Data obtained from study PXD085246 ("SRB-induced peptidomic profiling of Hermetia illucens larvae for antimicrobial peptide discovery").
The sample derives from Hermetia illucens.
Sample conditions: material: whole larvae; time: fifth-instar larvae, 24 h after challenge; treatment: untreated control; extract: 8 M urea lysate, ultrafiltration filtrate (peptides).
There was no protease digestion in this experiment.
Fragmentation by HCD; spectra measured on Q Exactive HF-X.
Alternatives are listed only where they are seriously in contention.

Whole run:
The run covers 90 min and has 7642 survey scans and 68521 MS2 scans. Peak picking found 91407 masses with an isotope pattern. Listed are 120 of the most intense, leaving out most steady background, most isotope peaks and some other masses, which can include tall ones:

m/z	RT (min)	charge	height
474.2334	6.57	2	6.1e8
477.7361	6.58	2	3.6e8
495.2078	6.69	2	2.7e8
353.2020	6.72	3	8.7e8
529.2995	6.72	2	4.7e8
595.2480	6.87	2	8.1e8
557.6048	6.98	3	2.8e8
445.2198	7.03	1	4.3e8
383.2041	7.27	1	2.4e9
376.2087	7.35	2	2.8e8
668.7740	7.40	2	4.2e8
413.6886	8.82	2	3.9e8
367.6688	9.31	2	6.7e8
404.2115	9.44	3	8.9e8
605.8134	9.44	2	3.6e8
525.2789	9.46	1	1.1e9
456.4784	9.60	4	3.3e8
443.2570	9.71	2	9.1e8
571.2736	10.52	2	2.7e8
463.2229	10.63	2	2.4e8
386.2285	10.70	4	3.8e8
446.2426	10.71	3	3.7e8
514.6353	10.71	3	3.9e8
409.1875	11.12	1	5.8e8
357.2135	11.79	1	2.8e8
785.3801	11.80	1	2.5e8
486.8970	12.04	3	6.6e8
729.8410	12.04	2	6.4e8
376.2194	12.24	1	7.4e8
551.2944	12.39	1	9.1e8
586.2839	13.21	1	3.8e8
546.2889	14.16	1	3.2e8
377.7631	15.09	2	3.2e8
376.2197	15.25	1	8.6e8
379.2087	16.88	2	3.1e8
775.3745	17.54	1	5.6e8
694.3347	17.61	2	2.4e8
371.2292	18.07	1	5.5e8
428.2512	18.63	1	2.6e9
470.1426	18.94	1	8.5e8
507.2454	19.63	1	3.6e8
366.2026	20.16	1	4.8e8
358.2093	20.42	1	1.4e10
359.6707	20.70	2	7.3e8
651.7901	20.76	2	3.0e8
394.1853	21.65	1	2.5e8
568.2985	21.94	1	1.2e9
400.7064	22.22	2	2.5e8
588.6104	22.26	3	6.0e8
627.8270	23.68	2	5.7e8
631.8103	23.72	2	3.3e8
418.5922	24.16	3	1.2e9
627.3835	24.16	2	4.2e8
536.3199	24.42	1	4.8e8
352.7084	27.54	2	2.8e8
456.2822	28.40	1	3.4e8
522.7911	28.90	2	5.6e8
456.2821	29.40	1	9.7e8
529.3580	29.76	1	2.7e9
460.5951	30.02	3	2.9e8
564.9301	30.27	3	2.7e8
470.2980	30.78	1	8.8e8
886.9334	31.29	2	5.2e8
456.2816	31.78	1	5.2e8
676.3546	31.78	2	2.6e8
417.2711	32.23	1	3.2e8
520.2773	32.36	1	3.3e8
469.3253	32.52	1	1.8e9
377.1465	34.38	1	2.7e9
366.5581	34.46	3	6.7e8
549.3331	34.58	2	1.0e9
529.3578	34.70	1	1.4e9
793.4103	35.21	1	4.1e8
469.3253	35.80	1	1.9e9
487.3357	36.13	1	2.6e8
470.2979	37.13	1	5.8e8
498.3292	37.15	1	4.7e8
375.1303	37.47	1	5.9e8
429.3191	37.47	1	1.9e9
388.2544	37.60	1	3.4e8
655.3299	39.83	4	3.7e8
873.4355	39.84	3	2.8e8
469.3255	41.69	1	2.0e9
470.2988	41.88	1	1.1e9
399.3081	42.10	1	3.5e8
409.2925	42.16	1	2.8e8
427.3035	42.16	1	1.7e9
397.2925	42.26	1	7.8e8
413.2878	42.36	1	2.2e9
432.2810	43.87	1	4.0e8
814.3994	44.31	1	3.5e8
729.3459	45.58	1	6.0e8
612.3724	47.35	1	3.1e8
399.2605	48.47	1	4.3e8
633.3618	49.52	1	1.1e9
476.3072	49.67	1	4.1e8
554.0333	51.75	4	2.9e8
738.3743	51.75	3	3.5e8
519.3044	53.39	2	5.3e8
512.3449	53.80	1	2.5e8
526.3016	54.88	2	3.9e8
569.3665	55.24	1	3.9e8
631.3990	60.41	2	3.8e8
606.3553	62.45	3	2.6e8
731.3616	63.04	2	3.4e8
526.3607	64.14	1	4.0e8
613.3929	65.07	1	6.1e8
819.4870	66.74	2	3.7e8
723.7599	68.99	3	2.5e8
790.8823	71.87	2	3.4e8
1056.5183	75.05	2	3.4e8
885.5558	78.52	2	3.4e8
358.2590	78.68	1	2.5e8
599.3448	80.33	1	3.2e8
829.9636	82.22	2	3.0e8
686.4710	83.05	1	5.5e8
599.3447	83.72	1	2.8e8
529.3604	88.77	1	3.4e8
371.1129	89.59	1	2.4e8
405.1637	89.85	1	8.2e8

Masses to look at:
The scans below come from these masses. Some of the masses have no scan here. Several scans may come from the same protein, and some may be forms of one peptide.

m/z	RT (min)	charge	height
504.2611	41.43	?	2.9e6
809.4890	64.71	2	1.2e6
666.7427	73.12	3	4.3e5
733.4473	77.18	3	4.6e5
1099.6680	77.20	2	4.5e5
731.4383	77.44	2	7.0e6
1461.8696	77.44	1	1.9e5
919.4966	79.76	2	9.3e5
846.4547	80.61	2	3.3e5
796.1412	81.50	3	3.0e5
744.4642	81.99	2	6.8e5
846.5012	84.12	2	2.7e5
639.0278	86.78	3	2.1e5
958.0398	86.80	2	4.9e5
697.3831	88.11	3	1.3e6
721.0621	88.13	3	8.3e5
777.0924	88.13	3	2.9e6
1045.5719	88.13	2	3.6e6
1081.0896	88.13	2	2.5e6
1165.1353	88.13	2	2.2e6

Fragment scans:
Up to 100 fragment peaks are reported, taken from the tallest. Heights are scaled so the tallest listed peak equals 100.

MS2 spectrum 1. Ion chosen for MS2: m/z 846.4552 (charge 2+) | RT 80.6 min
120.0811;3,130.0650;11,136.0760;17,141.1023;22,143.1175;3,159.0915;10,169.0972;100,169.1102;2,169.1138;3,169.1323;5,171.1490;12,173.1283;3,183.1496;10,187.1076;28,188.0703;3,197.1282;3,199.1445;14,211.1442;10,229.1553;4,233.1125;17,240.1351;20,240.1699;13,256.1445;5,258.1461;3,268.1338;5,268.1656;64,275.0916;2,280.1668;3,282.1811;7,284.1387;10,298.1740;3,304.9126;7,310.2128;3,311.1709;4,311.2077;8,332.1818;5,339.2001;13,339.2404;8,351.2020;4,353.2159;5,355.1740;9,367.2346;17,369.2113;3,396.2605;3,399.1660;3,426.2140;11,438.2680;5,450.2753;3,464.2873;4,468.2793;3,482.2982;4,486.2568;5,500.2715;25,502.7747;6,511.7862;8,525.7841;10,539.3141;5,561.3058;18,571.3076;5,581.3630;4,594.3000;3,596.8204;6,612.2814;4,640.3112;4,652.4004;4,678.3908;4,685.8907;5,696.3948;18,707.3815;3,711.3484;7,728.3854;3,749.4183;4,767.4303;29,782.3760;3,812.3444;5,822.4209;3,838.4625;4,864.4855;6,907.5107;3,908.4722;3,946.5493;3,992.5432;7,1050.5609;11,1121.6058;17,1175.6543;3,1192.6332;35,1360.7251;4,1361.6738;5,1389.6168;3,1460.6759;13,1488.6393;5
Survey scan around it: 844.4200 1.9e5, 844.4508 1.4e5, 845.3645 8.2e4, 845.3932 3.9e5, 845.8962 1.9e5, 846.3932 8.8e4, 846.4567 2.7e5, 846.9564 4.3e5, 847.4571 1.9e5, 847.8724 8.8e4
Possible peptides:
1. APLSLGLDPWAAPAVVD, confident, 99%
From: Uncharacterized protein (HERILL_LOCUS3995, A0A7R8UHV9)
Peaks accounted for:
233.1125	y_2 +VD
332.1818	y_3 +V
500.2715	y_5 +PA
571.3076	y_6 +A
169.0972	b_2 +AP
282.1811	b_3 +L
369.2113	b_4 +S
482.2982	b_5 +L
539.3141	b_6 +G
652.4004	b_7 +L
767.4303	b_8 +D
864.4855	b_9 +P
1050.5609	b_10 +W
1121.6058	b_11 +A
1192.6332	b_12 +A
1360.7251	b_14 +PA
351.2020	b_4-18
464.2873	b_5-18
749.4183	b_8-18
141.1023	a_2
240.1351	int(AAP)
258.1461	int(SLG)
268.1656	int(PAV)
280.1668	int(PLS-18)
298.1740	int(PLS)
311.1709	int(AAPA)
339.2001	int(APAV)
355.1740	int(PWA)
367.2346	int(PAVV)
399.1660	int(DPW)
426.2140	int(PWAA)
468.2793	int(PLSLG)
581.3630	int(PLSLGL)
594.3000	int(PWAAPA)
159.0915	immonium W

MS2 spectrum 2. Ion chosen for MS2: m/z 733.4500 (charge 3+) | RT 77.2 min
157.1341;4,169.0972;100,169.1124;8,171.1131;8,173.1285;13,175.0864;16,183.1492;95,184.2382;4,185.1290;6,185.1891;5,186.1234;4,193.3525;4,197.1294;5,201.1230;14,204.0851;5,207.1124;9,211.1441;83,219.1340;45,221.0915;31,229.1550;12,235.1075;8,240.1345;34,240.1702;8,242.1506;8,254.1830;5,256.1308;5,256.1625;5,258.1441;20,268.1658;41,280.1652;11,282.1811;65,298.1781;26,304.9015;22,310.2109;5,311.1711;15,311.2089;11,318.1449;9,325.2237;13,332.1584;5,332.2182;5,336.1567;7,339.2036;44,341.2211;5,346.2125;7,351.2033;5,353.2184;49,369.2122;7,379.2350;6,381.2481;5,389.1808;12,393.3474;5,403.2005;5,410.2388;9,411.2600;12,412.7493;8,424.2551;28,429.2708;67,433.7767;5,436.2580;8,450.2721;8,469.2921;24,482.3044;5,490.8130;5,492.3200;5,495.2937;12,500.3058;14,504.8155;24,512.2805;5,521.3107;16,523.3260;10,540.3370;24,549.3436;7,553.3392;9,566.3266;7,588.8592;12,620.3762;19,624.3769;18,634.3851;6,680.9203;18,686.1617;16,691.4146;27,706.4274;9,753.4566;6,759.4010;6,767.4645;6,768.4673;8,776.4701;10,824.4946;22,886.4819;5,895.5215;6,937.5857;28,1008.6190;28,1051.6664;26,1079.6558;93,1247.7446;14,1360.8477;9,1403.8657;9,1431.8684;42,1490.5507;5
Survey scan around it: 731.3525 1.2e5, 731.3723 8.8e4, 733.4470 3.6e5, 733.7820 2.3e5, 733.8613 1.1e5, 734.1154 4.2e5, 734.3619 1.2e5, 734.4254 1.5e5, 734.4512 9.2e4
Possible peptides:
1. APIVRSSIIAAPALAPAVAPLSL, confident, 98%
From: Uncharacterized protein (HERILL_LOCUS3995, A0A7R8UHV9)
Peaks accounted for:
219.1340	y_2 +SL
332.2182	y_3 +L
429.2708	y_4 +P
500.3058	y_5 +A
767.4645	y_8 +PAV
169.0972	b_2 +AP
282.1811	b_3 +I
381.2481	b_4 +V
624.3769	b_6 +RS
824.4946	b_8 +SI
412.7493	b_8^2
937.5857	b_9 +I
469.2921	b_9^2
1008.6190	b_10 +A
504.8155	b_10^2
1079.6558	b_11 +A
540.3370	b_11^2
588.8592	b_12^2 +P
1247.7446	b_13 +A
1360.8477	b_14 +L
680.9203	b_14^2
1431.8684	b_15 +A
201.1230	y_2-18
411.2600	y_4-18
254.1830	a_3
1051.6664	a_11
1403.8657	a_15
157.1341	int(IA-28)
171.1131	int(AV)
183.1492	int(PI-28)
185.1290	int(IA)
211.1441	int(PI)
240.1345	int(AAP)
242.1506	int(AVA)
268.1658	int(PAV)
280.1652	int(PLS-18)
298.1781	int(PLS)
310.2109	int(PIV)
311.1711	int(AAPA)
339.2036	int(APAV)
353.2184	int(IAAP)
369.2122	int(APLS)
436.2580	int(PAVAP)
450.2721	int(PALAP)
521.3107	int(PALAPA)
549.3436	int(PAVAPL)

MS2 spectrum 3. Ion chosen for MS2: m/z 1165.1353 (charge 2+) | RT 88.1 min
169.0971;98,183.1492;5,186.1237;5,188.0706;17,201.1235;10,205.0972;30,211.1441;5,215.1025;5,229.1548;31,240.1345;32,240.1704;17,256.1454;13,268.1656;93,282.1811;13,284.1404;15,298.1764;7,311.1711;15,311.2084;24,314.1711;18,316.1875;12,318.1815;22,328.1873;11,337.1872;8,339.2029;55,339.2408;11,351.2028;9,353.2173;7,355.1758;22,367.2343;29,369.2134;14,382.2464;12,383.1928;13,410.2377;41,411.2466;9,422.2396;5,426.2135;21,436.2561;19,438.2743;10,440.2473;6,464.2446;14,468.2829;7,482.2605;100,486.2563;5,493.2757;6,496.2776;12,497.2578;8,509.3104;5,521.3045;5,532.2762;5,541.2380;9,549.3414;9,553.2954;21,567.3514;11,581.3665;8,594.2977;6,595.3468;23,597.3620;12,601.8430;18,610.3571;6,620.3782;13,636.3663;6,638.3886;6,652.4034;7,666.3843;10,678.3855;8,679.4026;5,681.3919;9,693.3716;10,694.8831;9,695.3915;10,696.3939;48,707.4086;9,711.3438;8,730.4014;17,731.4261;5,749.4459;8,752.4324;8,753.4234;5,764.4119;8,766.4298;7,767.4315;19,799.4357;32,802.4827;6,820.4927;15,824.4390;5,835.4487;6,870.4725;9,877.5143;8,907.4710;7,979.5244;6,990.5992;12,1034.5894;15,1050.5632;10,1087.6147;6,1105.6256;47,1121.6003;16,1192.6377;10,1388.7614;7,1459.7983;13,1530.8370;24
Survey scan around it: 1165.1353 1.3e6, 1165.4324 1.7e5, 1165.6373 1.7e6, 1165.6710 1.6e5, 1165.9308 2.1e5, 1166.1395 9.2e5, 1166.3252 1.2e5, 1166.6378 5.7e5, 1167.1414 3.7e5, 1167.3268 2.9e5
Possible peptides:
1. APAVAPLSLGLDPWAAPAVVDLW, probable, 95%
From: Uncharacterized protein (HERILL_LOCUS3995, A0A7R8UHV9)
Peaks accounted for:
205.0972	y_1 +W
318.1815	y_2 +L
532.2762	y_4 +VD
799.4357	y_7 +PAV
870.4725	y_8 +A
169.0971	b_2 +AP
240.1345	b_3 +A
339.2029	b_4 +V
410.2377	b_5 +A
620.3782	b_7 +PL
707.4086	b_8 +S
820.4927	b_9 +L
877.5143	b_10 +G
990.5992	b_11 +L
1105.6256	b_12 +D
1388.7614	b_14 +PW
1459.7983	b_15 +A
1530.8370	b_16 +A
802.4827	b_9-18
1087.6147	b_12-18
311.2084	a_4
382.2464	a_5
268.1656	int(PAV)
282.1811	int(APL)
298.1764	int(PLS)
311.1711	int(AAPA)
314.1711	int(VVD)
328.1873	int(VDL)
355.1758	int(PWA)
367.2343	int(PAVV)
369.2134	int(APLS)
383.1928	int(GLDP)
426.2135	int(PWAA)
436.2561	int(PAVAP)
468.2829	int(PLSLG)
482.2605	int(PAVVD)
549.3414	int(PAVAPL)
581.3665	int(PLSLGL)
595.3468	int(PAVVDL)

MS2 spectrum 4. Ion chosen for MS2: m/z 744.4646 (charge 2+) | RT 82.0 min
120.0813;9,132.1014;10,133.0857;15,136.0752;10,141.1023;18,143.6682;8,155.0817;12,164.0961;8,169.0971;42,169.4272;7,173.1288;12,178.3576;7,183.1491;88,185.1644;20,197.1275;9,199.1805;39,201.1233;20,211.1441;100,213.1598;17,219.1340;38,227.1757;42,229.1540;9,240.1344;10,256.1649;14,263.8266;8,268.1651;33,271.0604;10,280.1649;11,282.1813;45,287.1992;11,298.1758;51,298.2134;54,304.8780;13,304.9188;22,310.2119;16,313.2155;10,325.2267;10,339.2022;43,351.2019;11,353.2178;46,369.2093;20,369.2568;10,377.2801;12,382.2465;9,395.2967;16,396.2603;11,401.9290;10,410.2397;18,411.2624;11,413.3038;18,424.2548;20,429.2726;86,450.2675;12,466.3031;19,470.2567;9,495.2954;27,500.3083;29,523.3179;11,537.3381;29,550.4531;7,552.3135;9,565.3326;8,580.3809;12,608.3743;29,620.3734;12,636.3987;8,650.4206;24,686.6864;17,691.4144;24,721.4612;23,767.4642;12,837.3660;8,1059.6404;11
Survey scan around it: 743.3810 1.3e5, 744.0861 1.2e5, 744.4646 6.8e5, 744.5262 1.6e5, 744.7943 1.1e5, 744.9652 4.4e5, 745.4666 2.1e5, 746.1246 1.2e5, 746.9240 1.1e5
Compared with scan 2, this peptide measures about 710.41 Da lighter. Shared peaks include scan 2's y_2, y_4, y_5 and y_8. Shifted by that mass: that scan's b_9 to 227.1757 (b_2 here), b_10 to 298.2134 (b_3 here), b_13 to 537.3381 (b_6 here), b_14 to 650.4206 (b_7 here), b_15 to 721.4612 (b_8 here).
Possible peptides:
1. IIAAPALAPAVAPLSL, confident, 99%
From: Uncharacterized protein (HERILL_LOCUS3995, A0A7R8UHV9)
Peaks accounted for:
132.1014	y_1 +L
219.1340	y_2 +S
429.2726	y_4 +PL
500.3083	y_5 +A
767.4642	y_8 +PAV
227.1757	b_2 +II
298.2134	b_3 +A
369.2568	b_4 +A
466.3031	b_5 +P
537.3381	b_6 +A
650.4206	b_7 +L
721.4612	b_8 +A
1059.6404	b_12
201.1233	y_2-18
411.2624	y_4-18
199.1805	a_2
240.1344	int(AAP)
256.1649	int(IAA)
268.1651	int(PAV)
280.1649	int(PLS-18)
282.1813	int(PAL)
298.1758	int(PLS)
339.2022	int(APAV)
353.2178	int(IAAP)

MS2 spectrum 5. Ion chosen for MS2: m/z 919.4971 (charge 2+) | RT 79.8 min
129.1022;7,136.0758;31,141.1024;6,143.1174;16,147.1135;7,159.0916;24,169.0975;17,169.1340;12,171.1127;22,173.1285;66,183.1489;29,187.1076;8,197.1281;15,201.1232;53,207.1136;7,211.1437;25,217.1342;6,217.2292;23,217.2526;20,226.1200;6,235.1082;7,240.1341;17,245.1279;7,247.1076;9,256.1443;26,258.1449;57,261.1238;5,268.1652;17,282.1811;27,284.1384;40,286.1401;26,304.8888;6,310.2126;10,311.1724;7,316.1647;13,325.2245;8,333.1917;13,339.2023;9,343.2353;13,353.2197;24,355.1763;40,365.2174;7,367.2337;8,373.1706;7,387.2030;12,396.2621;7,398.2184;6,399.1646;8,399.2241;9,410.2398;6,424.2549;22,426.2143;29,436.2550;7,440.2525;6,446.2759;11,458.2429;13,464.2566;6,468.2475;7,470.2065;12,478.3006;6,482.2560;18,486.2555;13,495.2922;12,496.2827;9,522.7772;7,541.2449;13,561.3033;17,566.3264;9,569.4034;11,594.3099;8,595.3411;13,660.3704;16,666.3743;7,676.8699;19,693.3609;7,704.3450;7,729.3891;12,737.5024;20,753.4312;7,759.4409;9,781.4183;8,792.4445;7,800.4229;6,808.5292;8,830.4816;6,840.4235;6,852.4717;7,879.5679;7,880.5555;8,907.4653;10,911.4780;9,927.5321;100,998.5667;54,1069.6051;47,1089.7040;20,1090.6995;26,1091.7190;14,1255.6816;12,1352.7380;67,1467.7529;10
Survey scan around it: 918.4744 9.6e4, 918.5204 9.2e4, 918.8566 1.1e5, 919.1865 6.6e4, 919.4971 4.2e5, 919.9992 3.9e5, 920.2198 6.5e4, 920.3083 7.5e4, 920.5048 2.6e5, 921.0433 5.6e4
Possible peptides:
1. SLGLDPWAAPAVVDLWK, confident, 99%
From: Uncharacterized protein (HERILL_LOCUS3995, A0A7R8UHV9)
Peaks accounted for:
147.1135	y_1 +K
333.1917	y_2 +W
446.2759	y_3 +L
561.3033	y_4 +D
660.3704	y_5 +V
759.4409	y_6 +V
830.4816	y_7 +A
927.5321	y_8 +P
998.5667	y_9 +A
1069.6051	y_10 +A
1255.6816	y_11 +W
1352.7380	y_12 +P
676.8699	y_12^2
1467.7529	y_13 +D
201.1232	b_2 +SL
258.1449	b_3 +G
486.2555	b_5 +LD
840.4235	b_8 +PWA
129.1022	y_1-18
316.1647	y_2-17
240.1341	b_3-18
353.2197	b_4-18
468.2475	b_5-18
173.1285	a_2
141.1024	int(AP-28)
143.1174	int(LG-28)
169.0975	int(AP)
171.1127	int(LG)
256.1443	int(PW-28)
268.1652	int(PAV)
284.1384	int(PW)
286.1401	int(GLD)
311.1724	int(AAPA)
339.2023	int(APAV)
355.1763	int(PWA)
367.2337	int(PAVV)
399.1646	int(DPW)
399.2241	int(LGLD)
426.2143	int(PWAA)
470.2065	int(DPWA)
595.3411	int(PAVVDL)
159.0916	immonium W

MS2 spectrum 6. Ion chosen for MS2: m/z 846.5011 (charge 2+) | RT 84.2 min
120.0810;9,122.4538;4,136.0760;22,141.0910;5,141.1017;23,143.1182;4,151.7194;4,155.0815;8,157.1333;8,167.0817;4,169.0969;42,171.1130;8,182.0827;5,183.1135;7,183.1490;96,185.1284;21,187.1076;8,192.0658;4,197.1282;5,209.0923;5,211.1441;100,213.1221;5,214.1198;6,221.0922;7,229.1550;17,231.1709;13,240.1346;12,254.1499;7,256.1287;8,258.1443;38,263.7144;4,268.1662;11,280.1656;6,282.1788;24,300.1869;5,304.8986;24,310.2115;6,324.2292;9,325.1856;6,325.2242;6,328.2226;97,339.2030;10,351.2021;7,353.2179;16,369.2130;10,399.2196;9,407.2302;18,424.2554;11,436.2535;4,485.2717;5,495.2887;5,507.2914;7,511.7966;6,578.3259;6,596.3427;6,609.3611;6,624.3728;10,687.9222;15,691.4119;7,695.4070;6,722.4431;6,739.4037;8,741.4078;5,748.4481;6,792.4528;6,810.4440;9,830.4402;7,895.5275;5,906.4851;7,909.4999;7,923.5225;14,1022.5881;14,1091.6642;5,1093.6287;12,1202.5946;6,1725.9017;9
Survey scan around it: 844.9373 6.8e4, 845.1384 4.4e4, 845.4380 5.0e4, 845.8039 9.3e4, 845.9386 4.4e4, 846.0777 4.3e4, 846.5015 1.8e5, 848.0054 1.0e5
Possible peptides:
1. LAVDPLLSNVAISAPIV, confident, 99%
From: Uncharacterized protein (HERILL_LOCUS3995, A0A7R8UHV9)
Peaks accounted for:
231.1709	y_2 +IV
328.2226	y_3 +P
185.1284	b_2 +LA
399.2196	b_4 +VD
609.3611	b_6 +PL
722.4431	b_7 +L
923.5225	b_9 +SN
1022.5881	b_10 +V
1093.6287	b_11 +A
310.2115	y_3-18
906.4851	b_9-17
157.1333	a_2
895.5275	a_9
256.1287	int(SAP)
282.1788	int(API)
324.2292	int(PLL)
369.2130	int(ISAP)
624.3728	int(PLLSNV)

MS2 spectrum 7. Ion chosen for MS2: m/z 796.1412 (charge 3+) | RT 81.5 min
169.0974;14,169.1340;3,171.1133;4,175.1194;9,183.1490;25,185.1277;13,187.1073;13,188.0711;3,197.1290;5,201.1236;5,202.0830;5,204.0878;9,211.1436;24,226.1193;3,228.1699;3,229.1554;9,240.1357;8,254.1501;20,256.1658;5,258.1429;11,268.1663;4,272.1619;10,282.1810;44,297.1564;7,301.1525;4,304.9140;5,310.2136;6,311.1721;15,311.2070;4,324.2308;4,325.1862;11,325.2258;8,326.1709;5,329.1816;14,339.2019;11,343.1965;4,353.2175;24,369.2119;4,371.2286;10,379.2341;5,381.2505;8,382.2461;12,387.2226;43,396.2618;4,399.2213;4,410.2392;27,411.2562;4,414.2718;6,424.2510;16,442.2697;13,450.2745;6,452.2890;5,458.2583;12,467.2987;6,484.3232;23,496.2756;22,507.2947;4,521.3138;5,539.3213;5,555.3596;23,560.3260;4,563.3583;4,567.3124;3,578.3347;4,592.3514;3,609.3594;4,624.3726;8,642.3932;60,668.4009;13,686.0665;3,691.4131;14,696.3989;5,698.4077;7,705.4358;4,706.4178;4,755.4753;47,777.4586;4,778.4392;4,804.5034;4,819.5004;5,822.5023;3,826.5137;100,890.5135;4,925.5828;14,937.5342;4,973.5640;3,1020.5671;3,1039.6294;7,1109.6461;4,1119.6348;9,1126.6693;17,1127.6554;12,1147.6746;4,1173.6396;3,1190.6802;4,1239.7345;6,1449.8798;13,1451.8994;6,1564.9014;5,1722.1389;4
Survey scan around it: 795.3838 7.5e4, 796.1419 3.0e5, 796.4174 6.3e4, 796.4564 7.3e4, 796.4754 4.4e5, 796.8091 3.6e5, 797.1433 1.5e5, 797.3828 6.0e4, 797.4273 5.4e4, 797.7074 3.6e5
Possible peptides:
1. ALSVAPLAVDPLLSNVAISAPIVR, confident, 99%
From: Uncharacterized protein (HERILL_LOCUS3995, A0A7R8UHV9)
Peaks accounted for:
175.1194	y_1 +R
484.3232	y_4 +PIV
555.3596	y_5 +A
642.3932	y_6 +S
755.4753	y_7 +I
826.5137	y_8 +A
925.5828	y_9 +V
1039.6294	y_10 +N
1126.6693	y_11 +S
1239.7345	y_12 +L
1449.8798	y_14 +PL
1564.9014	y_15 +D
185.1277	b_2 +AL
272.1619	b_3 +S
371.2286	b_4 +V
442.2697	b_5 +A
539.3213	b_6 +P
822.5023	b_9 +LAV
937.5342	b_10 +D
1147.6746	b_12 +PL
467.2987	y_4-17
624.3726	y_6-18
1109.6461	y_11-17
668.4009	y_13-17^2
254.1501	b_3-18
353.2175	b_4-18
424.2510	b_5-18
521.3138	b_6-18
705.4358	b_8-18
804.5034	b_9-18
414.2718	a_5
169.0974	int(AP)
171.1133	int(VA)
183.1490	int(PL-28)
187.1073	int(SV)
201.1236	int(LS)
202.0830	int(SN)
211.1436	int(PL)
240.1357	int(SVA-18)
258.1429	int(SVA)
268.1663	int(VAP)
282.1810	int(APL)
301.1525	int(SNV)
310.2136	int(PIV)
324.2308	int(PLL)
326.1709	int(DPL)
343.1965	int(AISA)
369.2119	int(ISAP)
381.2505	int(VAPL)
399.2213	int(LAVD)
496.2756	int(PLAVD)

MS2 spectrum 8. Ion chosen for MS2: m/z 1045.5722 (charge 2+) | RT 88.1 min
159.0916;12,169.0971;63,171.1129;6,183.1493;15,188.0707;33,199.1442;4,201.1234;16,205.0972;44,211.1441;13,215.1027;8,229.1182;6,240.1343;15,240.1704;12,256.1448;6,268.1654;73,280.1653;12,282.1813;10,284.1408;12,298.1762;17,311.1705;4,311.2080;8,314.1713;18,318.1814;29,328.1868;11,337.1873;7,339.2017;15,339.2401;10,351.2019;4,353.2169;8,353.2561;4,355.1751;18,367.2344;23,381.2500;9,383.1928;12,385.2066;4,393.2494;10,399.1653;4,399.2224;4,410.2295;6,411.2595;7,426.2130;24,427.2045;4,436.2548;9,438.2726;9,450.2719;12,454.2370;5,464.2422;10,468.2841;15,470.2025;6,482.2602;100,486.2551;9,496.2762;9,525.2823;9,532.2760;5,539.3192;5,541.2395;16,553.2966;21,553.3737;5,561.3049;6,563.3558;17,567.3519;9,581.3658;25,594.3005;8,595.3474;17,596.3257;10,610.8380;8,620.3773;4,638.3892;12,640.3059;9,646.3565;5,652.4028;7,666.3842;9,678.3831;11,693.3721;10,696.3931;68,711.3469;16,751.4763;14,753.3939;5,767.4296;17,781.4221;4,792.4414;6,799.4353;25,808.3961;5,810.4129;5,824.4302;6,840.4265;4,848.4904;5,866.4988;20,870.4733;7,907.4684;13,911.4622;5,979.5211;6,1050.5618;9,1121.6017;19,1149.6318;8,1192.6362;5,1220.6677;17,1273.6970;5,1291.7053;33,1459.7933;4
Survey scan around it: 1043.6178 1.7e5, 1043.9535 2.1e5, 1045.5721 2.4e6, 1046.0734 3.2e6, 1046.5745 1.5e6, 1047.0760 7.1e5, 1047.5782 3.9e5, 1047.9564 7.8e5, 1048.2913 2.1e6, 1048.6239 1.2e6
Relative to scan 3, the neutral mass is about 239.13 Da lighter. Recurring here: that scan's y_1, y_2, y_4, y_7 and y_8. Moved by the same mass: scan 3's b_5 to 171.1129 (b_2 here), b_7 to 381.2500 (b_4 here), b_8 to 468.2841 (b_5 here), b_9 to 581.3658 (b_6 here), b_10 to 638.3892 (b_7 here).
Possible peptides:
1. VAPLSLGLDPWAAPAVVDLW, confident, 99%
From: Uncharacterized protein (HERILL_LOCUS3995, A0A7R8UHV9)
Peaks accounted for:
205.0972	y_1 +W
318.1814	y_2 +L
532.2760	y_4 +VD
799.4353	y_7 +PAV
870.4733	y_8 +A
171.1129	b_2 +VA
268.1654	b_3 +P
381.2500	b_4 +L
468.2841	b_5 +S
581.3658	b_6 +L
638.3892	b_7 +G
751.4763	b_8 +L
866.4988	b_9 +D
1149.6318	b_11 +PW
1220.6677	b_12 +A
1291.7053	b_13 +A
1459.7933	b_15 +PA
781.4221	y_7-18
450.2719	b_5-18
563.3558	b_6-18
620.3773	b_7-18
848.4904	b_9-18
1273.6970	b_13-18
240.1704	a_3
353.2561	a_4
553.3737	a_6
240.1343	int(AAP)
280.1653	int(PLS-18)
282.1813	int(APL)
298.1762	int(PLS)
311.1705	int(AAPA)
314.1713	int(VVD)
328.1868	int(VDL)
339.2017	int(APAV)
355.1751	int(PWA)
367.2344	int(PAVV)
383.1928	int(GLDP)
385.2066	int(AVVD)
399.1653	int(DPW)
399.2224	int(LGLD)
411.2595	int(PLSL)
426.2130	int(PWAA)
470.2025	int(DPWA)
482.2602	int(PAVVD)
594.3005	int(PWAAPA)
595.3474	int(PAVVDL)
159.0916	immonium W

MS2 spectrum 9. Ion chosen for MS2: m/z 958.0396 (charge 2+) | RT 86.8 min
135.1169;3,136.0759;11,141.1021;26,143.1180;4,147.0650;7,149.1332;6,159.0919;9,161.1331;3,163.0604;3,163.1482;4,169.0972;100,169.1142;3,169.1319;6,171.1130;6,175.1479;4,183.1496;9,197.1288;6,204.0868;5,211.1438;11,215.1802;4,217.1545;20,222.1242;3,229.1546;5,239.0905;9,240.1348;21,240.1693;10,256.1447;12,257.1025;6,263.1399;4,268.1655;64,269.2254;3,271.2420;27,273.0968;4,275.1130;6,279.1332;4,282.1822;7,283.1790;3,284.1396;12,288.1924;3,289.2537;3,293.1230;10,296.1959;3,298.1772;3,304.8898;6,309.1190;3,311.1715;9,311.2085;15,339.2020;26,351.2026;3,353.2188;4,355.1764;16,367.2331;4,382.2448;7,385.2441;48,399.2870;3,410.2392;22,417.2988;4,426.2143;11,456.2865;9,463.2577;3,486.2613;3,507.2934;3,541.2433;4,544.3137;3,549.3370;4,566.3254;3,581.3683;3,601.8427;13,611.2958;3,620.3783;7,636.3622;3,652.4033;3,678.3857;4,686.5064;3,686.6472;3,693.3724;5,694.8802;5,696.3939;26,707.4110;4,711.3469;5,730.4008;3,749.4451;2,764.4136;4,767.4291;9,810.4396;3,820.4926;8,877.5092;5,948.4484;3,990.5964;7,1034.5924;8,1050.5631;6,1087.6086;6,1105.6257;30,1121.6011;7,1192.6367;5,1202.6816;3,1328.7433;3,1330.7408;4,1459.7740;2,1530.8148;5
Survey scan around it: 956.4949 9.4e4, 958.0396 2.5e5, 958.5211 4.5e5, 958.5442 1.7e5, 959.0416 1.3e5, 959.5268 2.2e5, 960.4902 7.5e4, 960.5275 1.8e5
Relative to scan 3, this peptide measures about 414.19 Da lighter. The peaks in common include scan 3's b_7, b_8, b_9, b_10, b_11, b_12, b_15 and b_16. Shifted by that mass: scan 3's y_7 to 385.2441 (y_4 here), y_8 to 456.2865 (y_5 here).
Possible peptides:
1. APAVAPLSLGLDPWAAPAVV, confident, 99%
From: Uncharacterized protein (HERILL_LOCUS3995, A0A7R8UHV9)
Peaks accounted for:
217.1545	y_2 +VV
288.1924	y_3 +A
385.2441	y_4 +P
456.2865	y_5 +A
810.4396	y_8 +PWA
169.0972	b_2 +AP
240.1348	b_3 +A
339.2020	b_4 +V
410.2392	b_5 +A
507.2934	b_6 +P
620.3783	b_7 +L
707.4110	b_8 +S
820.4926	b_9 +L
877.5092	b_10 +G
990.5964	b_11 +L
1105.6257	b_12 +D
1202.6816	b_13 +P
1459.7740	b_15 +WA
1530.8148	b_16 +A
367.2331	y_4-18
222.1242	b_3-18
1087.6086	b_12-18
141.1021	a_2
311.2085	a_4
382.2448	a_5
143.1180	int(AV-28)
171.1130	int(AV)
183.1496	int(PL-28)
211.1438	int(PL)
256.1447	int(PW-28)
268.1655	int(PAV)
282.1822	int(APL)
284.1396	int(PW)
298.1772	int(PLS)
311.1715	int(AAPA)
355.1764	int(PWA)
426.2143	int(PWAA)
549.3370	int(PAVAPL)
581.3683	int(PLSLGL)
159.0919	immonium W

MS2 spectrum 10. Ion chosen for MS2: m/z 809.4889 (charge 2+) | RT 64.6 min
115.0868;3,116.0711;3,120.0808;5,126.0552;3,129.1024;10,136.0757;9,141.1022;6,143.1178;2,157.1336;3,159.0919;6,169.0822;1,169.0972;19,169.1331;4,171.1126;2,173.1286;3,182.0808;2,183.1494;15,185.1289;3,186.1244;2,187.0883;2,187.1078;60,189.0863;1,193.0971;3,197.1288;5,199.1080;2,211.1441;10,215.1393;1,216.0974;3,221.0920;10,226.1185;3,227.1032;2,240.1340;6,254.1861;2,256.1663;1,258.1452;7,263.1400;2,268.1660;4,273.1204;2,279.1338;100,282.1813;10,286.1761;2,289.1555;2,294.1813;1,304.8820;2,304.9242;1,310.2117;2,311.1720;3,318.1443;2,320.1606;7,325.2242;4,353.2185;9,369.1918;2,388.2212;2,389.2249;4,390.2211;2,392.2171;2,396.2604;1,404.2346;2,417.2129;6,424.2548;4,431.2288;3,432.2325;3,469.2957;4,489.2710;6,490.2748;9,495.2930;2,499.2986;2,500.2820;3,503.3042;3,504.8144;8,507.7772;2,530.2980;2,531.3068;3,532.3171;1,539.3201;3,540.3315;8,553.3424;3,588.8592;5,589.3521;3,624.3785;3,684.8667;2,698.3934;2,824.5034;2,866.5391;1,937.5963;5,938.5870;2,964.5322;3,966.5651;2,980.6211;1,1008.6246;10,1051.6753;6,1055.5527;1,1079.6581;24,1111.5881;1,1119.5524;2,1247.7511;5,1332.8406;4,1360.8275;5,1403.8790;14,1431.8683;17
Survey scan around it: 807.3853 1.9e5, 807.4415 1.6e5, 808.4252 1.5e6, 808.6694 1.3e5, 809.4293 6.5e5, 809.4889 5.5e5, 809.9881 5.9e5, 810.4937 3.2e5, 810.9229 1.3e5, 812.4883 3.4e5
Against scan 2, the neutral mass is about 580.36 Da lighter. Shared peaks include that scan's b_10, b_10^2, b_11, b_11^2, b_12^2, b_13, b_14 and b_15.
Possible peptides:
1. APIVRSSIIAAPALAPA, confident, 99%
From: Uncharacterized protein (HERILL_LOCUS3995, A0A7R8UHV9)
Peaks accounted for:
187.1078	y_2 +PA
258.1452	y_3 +A
539.3201	y_6 +PAL
169.0972	b_2 +AP
282.1813	b_3 +I
624.3785	b_6 +VRS
824.5034	b_8 +SI
469.2957	b_9^2 +I
1008.6246	b_10 +A
504.8144	b_10^2
1079.6581	b_11 +A
540.3315	b_11^2
588.8592	b_12^2 +P
1247.7511	b_13 +A
1360.8275	b_14 +L
1431.8683	b_15 +A
240.1340	y_3-18
353.2185	y_4-18
141.1022	a_2
254.1861	a_3
980.6211	a_10
1332.8406	a_14
1403.8790	a_15
256.1663	int(IAA)
310.2117	int(PIV)
311.1720	int(AAPA)
553.3424	int(PIVRS)

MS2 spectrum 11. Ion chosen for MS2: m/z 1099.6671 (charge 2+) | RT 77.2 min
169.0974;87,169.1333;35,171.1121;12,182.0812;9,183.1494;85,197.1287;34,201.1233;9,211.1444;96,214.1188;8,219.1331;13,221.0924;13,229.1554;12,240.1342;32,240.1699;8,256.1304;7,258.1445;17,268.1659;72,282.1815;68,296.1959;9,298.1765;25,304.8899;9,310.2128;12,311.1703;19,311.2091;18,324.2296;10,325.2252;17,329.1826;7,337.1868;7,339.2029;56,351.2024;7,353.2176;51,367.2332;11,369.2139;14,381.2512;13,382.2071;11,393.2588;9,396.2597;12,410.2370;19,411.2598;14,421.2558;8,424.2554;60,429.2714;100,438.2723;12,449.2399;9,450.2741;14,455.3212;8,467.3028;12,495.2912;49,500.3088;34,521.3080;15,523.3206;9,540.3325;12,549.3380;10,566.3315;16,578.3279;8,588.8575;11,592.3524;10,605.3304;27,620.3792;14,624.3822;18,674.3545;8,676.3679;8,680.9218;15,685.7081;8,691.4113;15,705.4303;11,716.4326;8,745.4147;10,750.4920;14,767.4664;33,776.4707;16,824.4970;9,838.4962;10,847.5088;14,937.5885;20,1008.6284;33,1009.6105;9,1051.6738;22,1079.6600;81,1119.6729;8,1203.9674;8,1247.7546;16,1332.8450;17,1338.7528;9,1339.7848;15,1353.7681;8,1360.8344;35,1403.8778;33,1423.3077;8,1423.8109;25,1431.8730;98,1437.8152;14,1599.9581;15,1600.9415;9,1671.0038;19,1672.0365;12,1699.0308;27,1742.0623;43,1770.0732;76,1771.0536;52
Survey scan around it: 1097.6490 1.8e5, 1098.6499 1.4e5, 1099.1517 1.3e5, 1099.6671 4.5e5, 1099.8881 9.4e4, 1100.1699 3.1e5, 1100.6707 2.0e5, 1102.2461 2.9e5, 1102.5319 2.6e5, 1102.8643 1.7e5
The same neutral mass as scan 2, in a different charge state and at about the same time. The peaks in common include scan 2's b_13, b_14, b_14^2, b_15, y_2, y_4, y_5 and y_8.
Possible peptides:
1. APIVRSSIIAAPALAPAVAPLSL, confident, 99%
From: Uncharacterized protein (HERILL_LOCUS3995, A0A7R8UHV9)
Peaks accounted for:
219.1331	y_2 +SL
429.2714	y_4 +PL
500.3088	y_5 +A
767.4664	y_8 +PAV
838.4962	y_9 +A
1119.6729	y_12 +PAL
169.0974	b_2 +AP
282.1815	b_3 +I
381.2512	b_4 +V
624.3822	b_6 +RS
824.4970	b_8 +SI
937.5885	b_9 +I
1008.6284	b_10 +A
1079.6600	b_11 +A
540.3325	b_11^2
588.8575	b_12^2 +P
1247.7546	b_13 +A
1360.8344	b_14 +L
680.9218	b_14^2
1431.8730	b_15 +A
716.4326	b_15^2
1599.9581	b_17 +PA
1699.0308	b_18 +V
1770.0732	b_19 +A
201.1233	y_2-18
411.2598	y_4-18
1332.8450	a_14
1403.8778	a_15
1742.0623	a_19
240.1342	int(AAP)
268.1659	int(PAV)
298.1765	int(PLS)
310.2128	int(PIV)
311.1703	int(AAPA)
339.2029	int(APAV)
353.2176	int(IAAP)
369.2139	int(APLS)
450.2741	int(PALAP)
521.3080	int(PALAPA)
549.3380	int(PAVAPL)

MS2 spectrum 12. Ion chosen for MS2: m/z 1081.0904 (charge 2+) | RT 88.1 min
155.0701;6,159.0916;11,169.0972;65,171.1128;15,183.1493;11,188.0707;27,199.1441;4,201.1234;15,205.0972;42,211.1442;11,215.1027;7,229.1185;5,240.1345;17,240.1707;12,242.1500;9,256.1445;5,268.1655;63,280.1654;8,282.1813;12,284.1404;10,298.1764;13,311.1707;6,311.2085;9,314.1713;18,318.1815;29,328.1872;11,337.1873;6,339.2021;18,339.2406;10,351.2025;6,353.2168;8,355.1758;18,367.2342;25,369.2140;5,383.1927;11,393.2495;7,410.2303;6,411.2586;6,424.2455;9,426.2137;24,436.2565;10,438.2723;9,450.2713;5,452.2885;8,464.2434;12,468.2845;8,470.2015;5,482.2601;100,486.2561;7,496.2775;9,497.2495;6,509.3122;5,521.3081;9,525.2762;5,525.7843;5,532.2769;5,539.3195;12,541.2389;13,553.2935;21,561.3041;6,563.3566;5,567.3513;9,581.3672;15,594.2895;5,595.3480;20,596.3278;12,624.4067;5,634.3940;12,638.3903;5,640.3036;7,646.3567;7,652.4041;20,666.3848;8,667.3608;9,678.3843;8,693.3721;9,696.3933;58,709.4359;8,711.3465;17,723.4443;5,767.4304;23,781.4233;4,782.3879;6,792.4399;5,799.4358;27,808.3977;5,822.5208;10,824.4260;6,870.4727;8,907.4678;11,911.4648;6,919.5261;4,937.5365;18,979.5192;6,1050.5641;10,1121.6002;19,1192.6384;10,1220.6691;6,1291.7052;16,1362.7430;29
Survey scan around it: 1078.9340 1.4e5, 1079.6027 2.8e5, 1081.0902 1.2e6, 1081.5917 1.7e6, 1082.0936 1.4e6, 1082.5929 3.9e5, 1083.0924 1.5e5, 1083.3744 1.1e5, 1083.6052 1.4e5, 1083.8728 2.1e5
Relative to scan 8, this peptide measures about 71.04 Da heavier. The peaks in common include that scan's y_1, y_2, y_4, y_7 and y_8. Moved by the same mass: scan 8's b_2 to 242.1500 (b_3 here), b_3 to 339.2021 (b_4 here), b_4 to 452.2885 (b_5 here), b_5 to 539.3195 (b_6 here), b_6 to 652.4041 (b_7 here).
Possible peptides:
1. AVAPLSLGLDPWAAPAVVDLW, confident, 99%
From: Uncharacterized protein (HERILL_LOCUS3995, A0A7R8UHV9)
Peaks accounted for:
205.0972	y_1 +W
318.1815	y_2 +L
532.2769	y_4 +VD
799.4358	y_7 +PAV
870.4727	y_8 +A
171.1128	b_2 +AV
242.1500	b_3 +A
339.2021	b_4 +P
452.2885	b_5 +L
539.3195	b_6 +S
652.4041	b_7 +L
937.5365	b_10 +GLD
1220.6691	b_12 +PW
1291.7052	b_13 +A
1362.7430	b_14 +A
781.4233	y_7-18
521.3081	b_6-18
634.3940	b_7-18
919.5261	b_10-18
311.2085	a_4
624.4067	a_7
240.1345	int(AAP)
268.1655	int(VAP)
280.1654	int(PLS-18)
282.1813	int(APL)
298.1764	int(PLS)
311.1707	int(AAPA)
314.1713	int(VVD)
328.1872	int(VDL)
355.1758	int(PWA)
367.2342	int(PAVV)
369.2140	int(APLS)
383.1927	int(GLDP)
411.2586	int(PLSL)
426.2137	int(PWAA)
468.2845	int(PLSLG)
470.2015	int(DPWA)
482.2601	int(PAVVD)
581.3672	int(PLSLGL)
595.3480	int(PAVVDL)
159.0916	immonium W

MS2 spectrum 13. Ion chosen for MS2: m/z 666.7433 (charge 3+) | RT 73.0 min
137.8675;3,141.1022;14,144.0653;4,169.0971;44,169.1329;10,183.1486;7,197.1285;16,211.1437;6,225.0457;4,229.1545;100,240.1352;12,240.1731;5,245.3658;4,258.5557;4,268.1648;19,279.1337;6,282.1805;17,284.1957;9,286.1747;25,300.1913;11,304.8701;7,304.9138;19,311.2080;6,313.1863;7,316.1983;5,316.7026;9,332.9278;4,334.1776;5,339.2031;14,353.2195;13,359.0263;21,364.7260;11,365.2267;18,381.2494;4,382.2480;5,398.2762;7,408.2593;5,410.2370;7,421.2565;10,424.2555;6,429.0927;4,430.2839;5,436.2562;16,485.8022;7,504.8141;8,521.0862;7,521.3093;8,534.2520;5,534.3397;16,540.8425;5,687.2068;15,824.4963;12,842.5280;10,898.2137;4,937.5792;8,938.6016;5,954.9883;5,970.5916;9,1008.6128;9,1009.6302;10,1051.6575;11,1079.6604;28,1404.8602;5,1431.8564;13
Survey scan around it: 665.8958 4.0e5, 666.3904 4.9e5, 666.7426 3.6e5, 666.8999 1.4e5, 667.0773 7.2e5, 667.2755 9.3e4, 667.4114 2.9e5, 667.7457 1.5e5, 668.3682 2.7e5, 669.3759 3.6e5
Compared with scan 11, the neutral mass is about 200.11 Da lighter. Shared peaks include that scan's b_2, b_3, b_4, b_8, b_9, b_10, b_11 and b_15. Moved by the same mass: scan 11's y_4 to 229.1545 (y_2 here), y_5 to 300.1913 (y_3 here).
Possible peptides:
1. APIVRSSIIAAPALAPAVAPL, confident, 99%
From: Uncharacterized protein (HERILL_LOCUS3995, A0A7R8UHV9)
Peaks accounted for:
229.1545	y_2 +PL
300.1913	y_3 +A
169.0971	b_2 +AP
282.1805	b_3 +I
381.2494	b_4 +V
824.4963	b_8
937.5792	b_9 +I
1008.6128	b_10 +A
504.8141	b_10^2
1079.6604	b_11 +A
1431.8564	b_15
211.1437	y_2-18
141.1022	a_2
1051.6575	a_11
240.1352	int(AAP)
268.1648	int(PAV)
339.2031	int(APAV)
353.2195	int(IAAP)
436.2562	int(PAVAP)
521.3093	int(PALAPA)

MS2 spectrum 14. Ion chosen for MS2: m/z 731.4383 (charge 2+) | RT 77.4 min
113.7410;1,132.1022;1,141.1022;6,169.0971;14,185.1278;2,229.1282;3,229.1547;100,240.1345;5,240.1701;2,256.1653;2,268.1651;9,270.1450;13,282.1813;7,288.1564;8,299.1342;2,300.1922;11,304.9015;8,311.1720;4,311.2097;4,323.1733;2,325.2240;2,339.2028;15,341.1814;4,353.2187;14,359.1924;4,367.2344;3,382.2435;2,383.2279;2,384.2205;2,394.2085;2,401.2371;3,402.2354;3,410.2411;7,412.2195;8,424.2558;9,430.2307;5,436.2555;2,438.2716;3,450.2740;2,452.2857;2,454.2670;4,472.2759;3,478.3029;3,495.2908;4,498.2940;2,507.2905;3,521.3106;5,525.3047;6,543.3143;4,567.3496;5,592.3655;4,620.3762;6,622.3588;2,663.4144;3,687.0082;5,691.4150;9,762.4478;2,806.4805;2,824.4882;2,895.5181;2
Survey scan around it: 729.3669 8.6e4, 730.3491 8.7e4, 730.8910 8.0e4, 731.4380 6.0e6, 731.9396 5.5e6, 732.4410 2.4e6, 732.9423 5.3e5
Against scan 13, the neutral mass is about 536.35 Da lighter. The peaks in common include that scan's y_2 and y_3. Shifted by that mass: scan 13's b_8 to 288.1564 (b_3 here), b_9 to 401.2371 (b_4 here), b_10 to 472.2759 (b_5 here), b_11 to 543.3143 (b_6 here), b_15 to 895.5181 (b_10 here).
Possible peptides:
1. SSIIAAPALAPAVAPL, confident, 99%
From: Uncharacterized protein (HERILL_LOCUS3995, A0A7R8UHV9)
Peaks accounted for:
132.1022	y_1 +L
229.1547	y_2 +P
300.1922	y_3 +A
567.3496	y_6 +PAV
288.1564	b_3 +SSI
401.2371	b_4 +I
472.2759	b_5 +A
543.3143	b_6 +A
824.4882	b_9 +PAL
895.5181	b_10 +A
282.1813	y_3-18
270.1450	b_3-18
383.2279	b_4-18
454.2670	b_5-18
525.3047	b_6-18
622.3588	b_7-18
806.4805	b_9-18
141.1022	int(AP-28)
169.0971	int(AP)
185.1278	int(IA)
240.1345	int(AAP)
256.1653	int(IAA)
268.1651	int(PAV)
311.1720	int(AAPA)
339.2028	int(APAV)
353.2187	int(IAAP)
436.2555	int(PAVAP)
450.2740	int(PALAP)
521.3106	int(PALAPA)

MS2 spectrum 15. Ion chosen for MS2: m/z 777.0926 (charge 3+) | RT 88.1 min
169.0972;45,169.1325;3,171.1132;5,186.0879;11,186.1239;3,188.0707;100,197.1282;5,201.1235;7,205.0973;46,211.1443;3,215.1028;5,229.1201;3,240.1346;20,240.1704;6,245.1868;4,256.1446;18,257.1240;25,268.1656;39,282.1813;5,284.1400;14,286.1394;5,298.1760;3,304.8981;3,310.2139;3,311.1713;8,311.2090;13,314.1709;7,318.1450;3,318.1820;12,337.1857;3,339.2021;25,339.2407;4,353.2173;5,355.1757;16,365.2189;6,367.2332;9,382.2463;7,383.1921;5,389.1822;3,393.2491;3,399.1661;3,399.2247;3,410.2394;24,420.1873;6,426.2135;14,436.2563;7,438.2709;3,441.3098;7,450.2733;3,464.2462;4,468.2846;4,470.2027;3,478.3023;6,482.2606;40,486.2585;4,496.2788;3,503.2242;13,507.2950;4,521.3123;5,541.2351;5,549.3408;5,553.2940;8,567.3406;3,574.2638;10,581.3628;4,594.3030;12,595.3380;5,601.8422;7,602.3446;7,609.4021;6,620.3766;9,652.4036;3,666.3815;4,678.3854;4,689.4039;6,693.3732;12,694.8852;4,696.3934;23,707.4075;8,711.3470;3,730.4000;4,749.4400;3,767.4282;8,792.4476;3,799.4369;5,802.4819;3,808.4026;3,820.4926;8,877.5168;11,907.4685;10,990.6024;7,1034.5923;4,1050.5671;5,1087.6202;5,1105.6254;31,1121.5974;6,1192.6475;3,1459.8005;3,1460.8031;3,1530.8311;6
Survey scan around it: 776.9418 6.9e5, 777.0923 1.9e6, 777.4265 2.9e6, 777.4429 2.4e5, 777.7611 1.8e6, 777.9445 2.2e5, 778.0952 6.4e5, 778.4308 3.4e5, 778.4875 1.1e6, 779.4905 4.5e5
Same neutral mass as scan 3, in a different charge state and at about the same time. Shared peaks include scan 3's b_10, b_11, b_12, b_15, b_16, y_1, y_2 and y_7.
Possible peptides:
1. APAVAPLSLGLDPWAAPAVVDLW, confident, 99%
From: Uncharacterized protein (HERILL_LOCUS3995, A0A7R8UHV9)
Peaks accounted for:
205.0973	y_1 +W
318.1820	y_2 +L
799.4369	y_7
169.0972	b_2 +AP
240.1346	b_3 +A
339.2021	b_4 +V
410.2394	b_5 +A
507.2950	b_6 +P
620.3766	b_7 +L
707.4075	b_8 +S
820.4926	b_9 +L
877.5168	b_10 +G
990.6024	b_11 +L
1105.6254	b_12 +D
1459.8005	b_15 +PWA
1530.8311	b_16 +A
689.4039	b_8-18
802.4819	b_9-18
1087.6202	b_12-18
311.2090	a_4
382.2463	a_5
268.1656	int(PAV)
282.1813	int(APL)
286.1394	int(GLD)
298.1760	int(PLS)
311.1713	int(AAPA)
314.1709	int(VVD)
355.1757	int(PWA)
367.2332	int(PAVV)
383.1921	int(GLDP)
399.1661	int(DPW)
399.2247	int(LGLD)
426.2135	int(PWAA)
436.2563	int(PAVAP)
468.2846	int(PLSLG)
470.2027	int(DPWA)
482.2606	int(PAVVD)
549.3408	int(PAVAPL)
581.3628	int(PLSLGL)
594.3030	int(PWAAPA)
1460.8031	b_15 isotope

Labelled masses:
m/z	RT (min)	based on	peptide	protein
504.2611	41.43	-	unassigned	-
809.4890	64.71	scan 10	APIVRSSIIAAPALAPA	Uncharacterized protein (A0A7R8UHV9)
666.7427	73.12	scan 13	APIVRSSIIAAPALAPAVAPL	Uncharacterized protein (A0A7R8UHV9)
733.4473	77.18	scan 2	APIVRSSIIAAPALAPAVAPLSL	Uncharacterized protein (A0A7R8UHV9)
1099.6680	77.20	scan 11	APIVRSSIIAAPALAPAVAPLSL	Uncharacterized protein (A0A7R8UHV9)
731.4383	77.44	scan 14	SSIIAAPALAPAVAPL	Uncharacterized protein (A0A7R8UHV9)
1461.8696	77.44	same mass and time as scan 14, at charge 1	SSIIAAPALAPAVAPL	Uncharacterized protein (A0A7R8UHV9)
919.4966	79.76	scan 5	SLGLDPWAAPAVVDLWK	Uncharacterized protein (A0A7R8UHV9)
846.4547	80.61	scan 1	APLSLGLDPWAAPAVVD	Uncharacterized protein (A0A7R8UHV9)
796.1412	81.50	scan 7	ALSVAPLAVDPLLSNVAISAPIVR	Uncharacterized protein (A0A7R8UHV9)
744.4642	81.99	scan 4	IIAAPALAPAVAPLSL	Uncharacterized protein (A0A7R8UHV9)
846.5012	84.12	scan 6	LAVDPLLSNVAISAPIV	Uncharacterized protein (A0A7R8UHV9)
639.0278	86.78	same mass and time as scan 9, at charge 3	APAVAPLSLGLDPWAAPAVV	Uncharacterized protein (A0A7R8UHV9)
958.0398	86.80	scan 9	APAVAPLSLGLDPWAAPAVV	Uncharacterized protein (A0A7R8UHV9)
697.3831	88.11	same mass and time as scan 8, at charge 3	VAPLSLGLDPWAAPAVVDLW	Uncharacterized protein (A0A7R8UHV9)
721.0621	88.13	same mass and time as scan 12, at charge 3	AVAPLSLGLDPWAAPAVVDLW	Uncharacterized protein (A0A7R8UHV9)
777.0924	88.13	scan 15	APAVAPLSLGLDPWAAPAVVDLW	Uncharacterized protein (A0A7R8UHV9)
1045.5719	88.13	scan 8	VAPLSLGLDPWAAPAVVDLW	Uncharacterized protein (A0A7R8UHV9)
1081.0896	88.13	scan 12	AVAPLSLGLDPWAAPAVVDLW	Uncharacterized protein (A0A7R8UHV9)
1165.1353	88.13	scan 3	APAVAPLSLGLDPWAAPAVVDLW	Uncharacterized protein (A0A7R8UHV9)

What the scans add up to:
- Scans 1, 2, 3, 4, 5, 6, 7, 8, 9, 10, 11, 12, 13, 14 and 15: 13 peptides of Uncharacterized protein (HERILL_LOCUS3995, A0A7R8UHV9). These scans cover residues 32-88 of its 93 residues.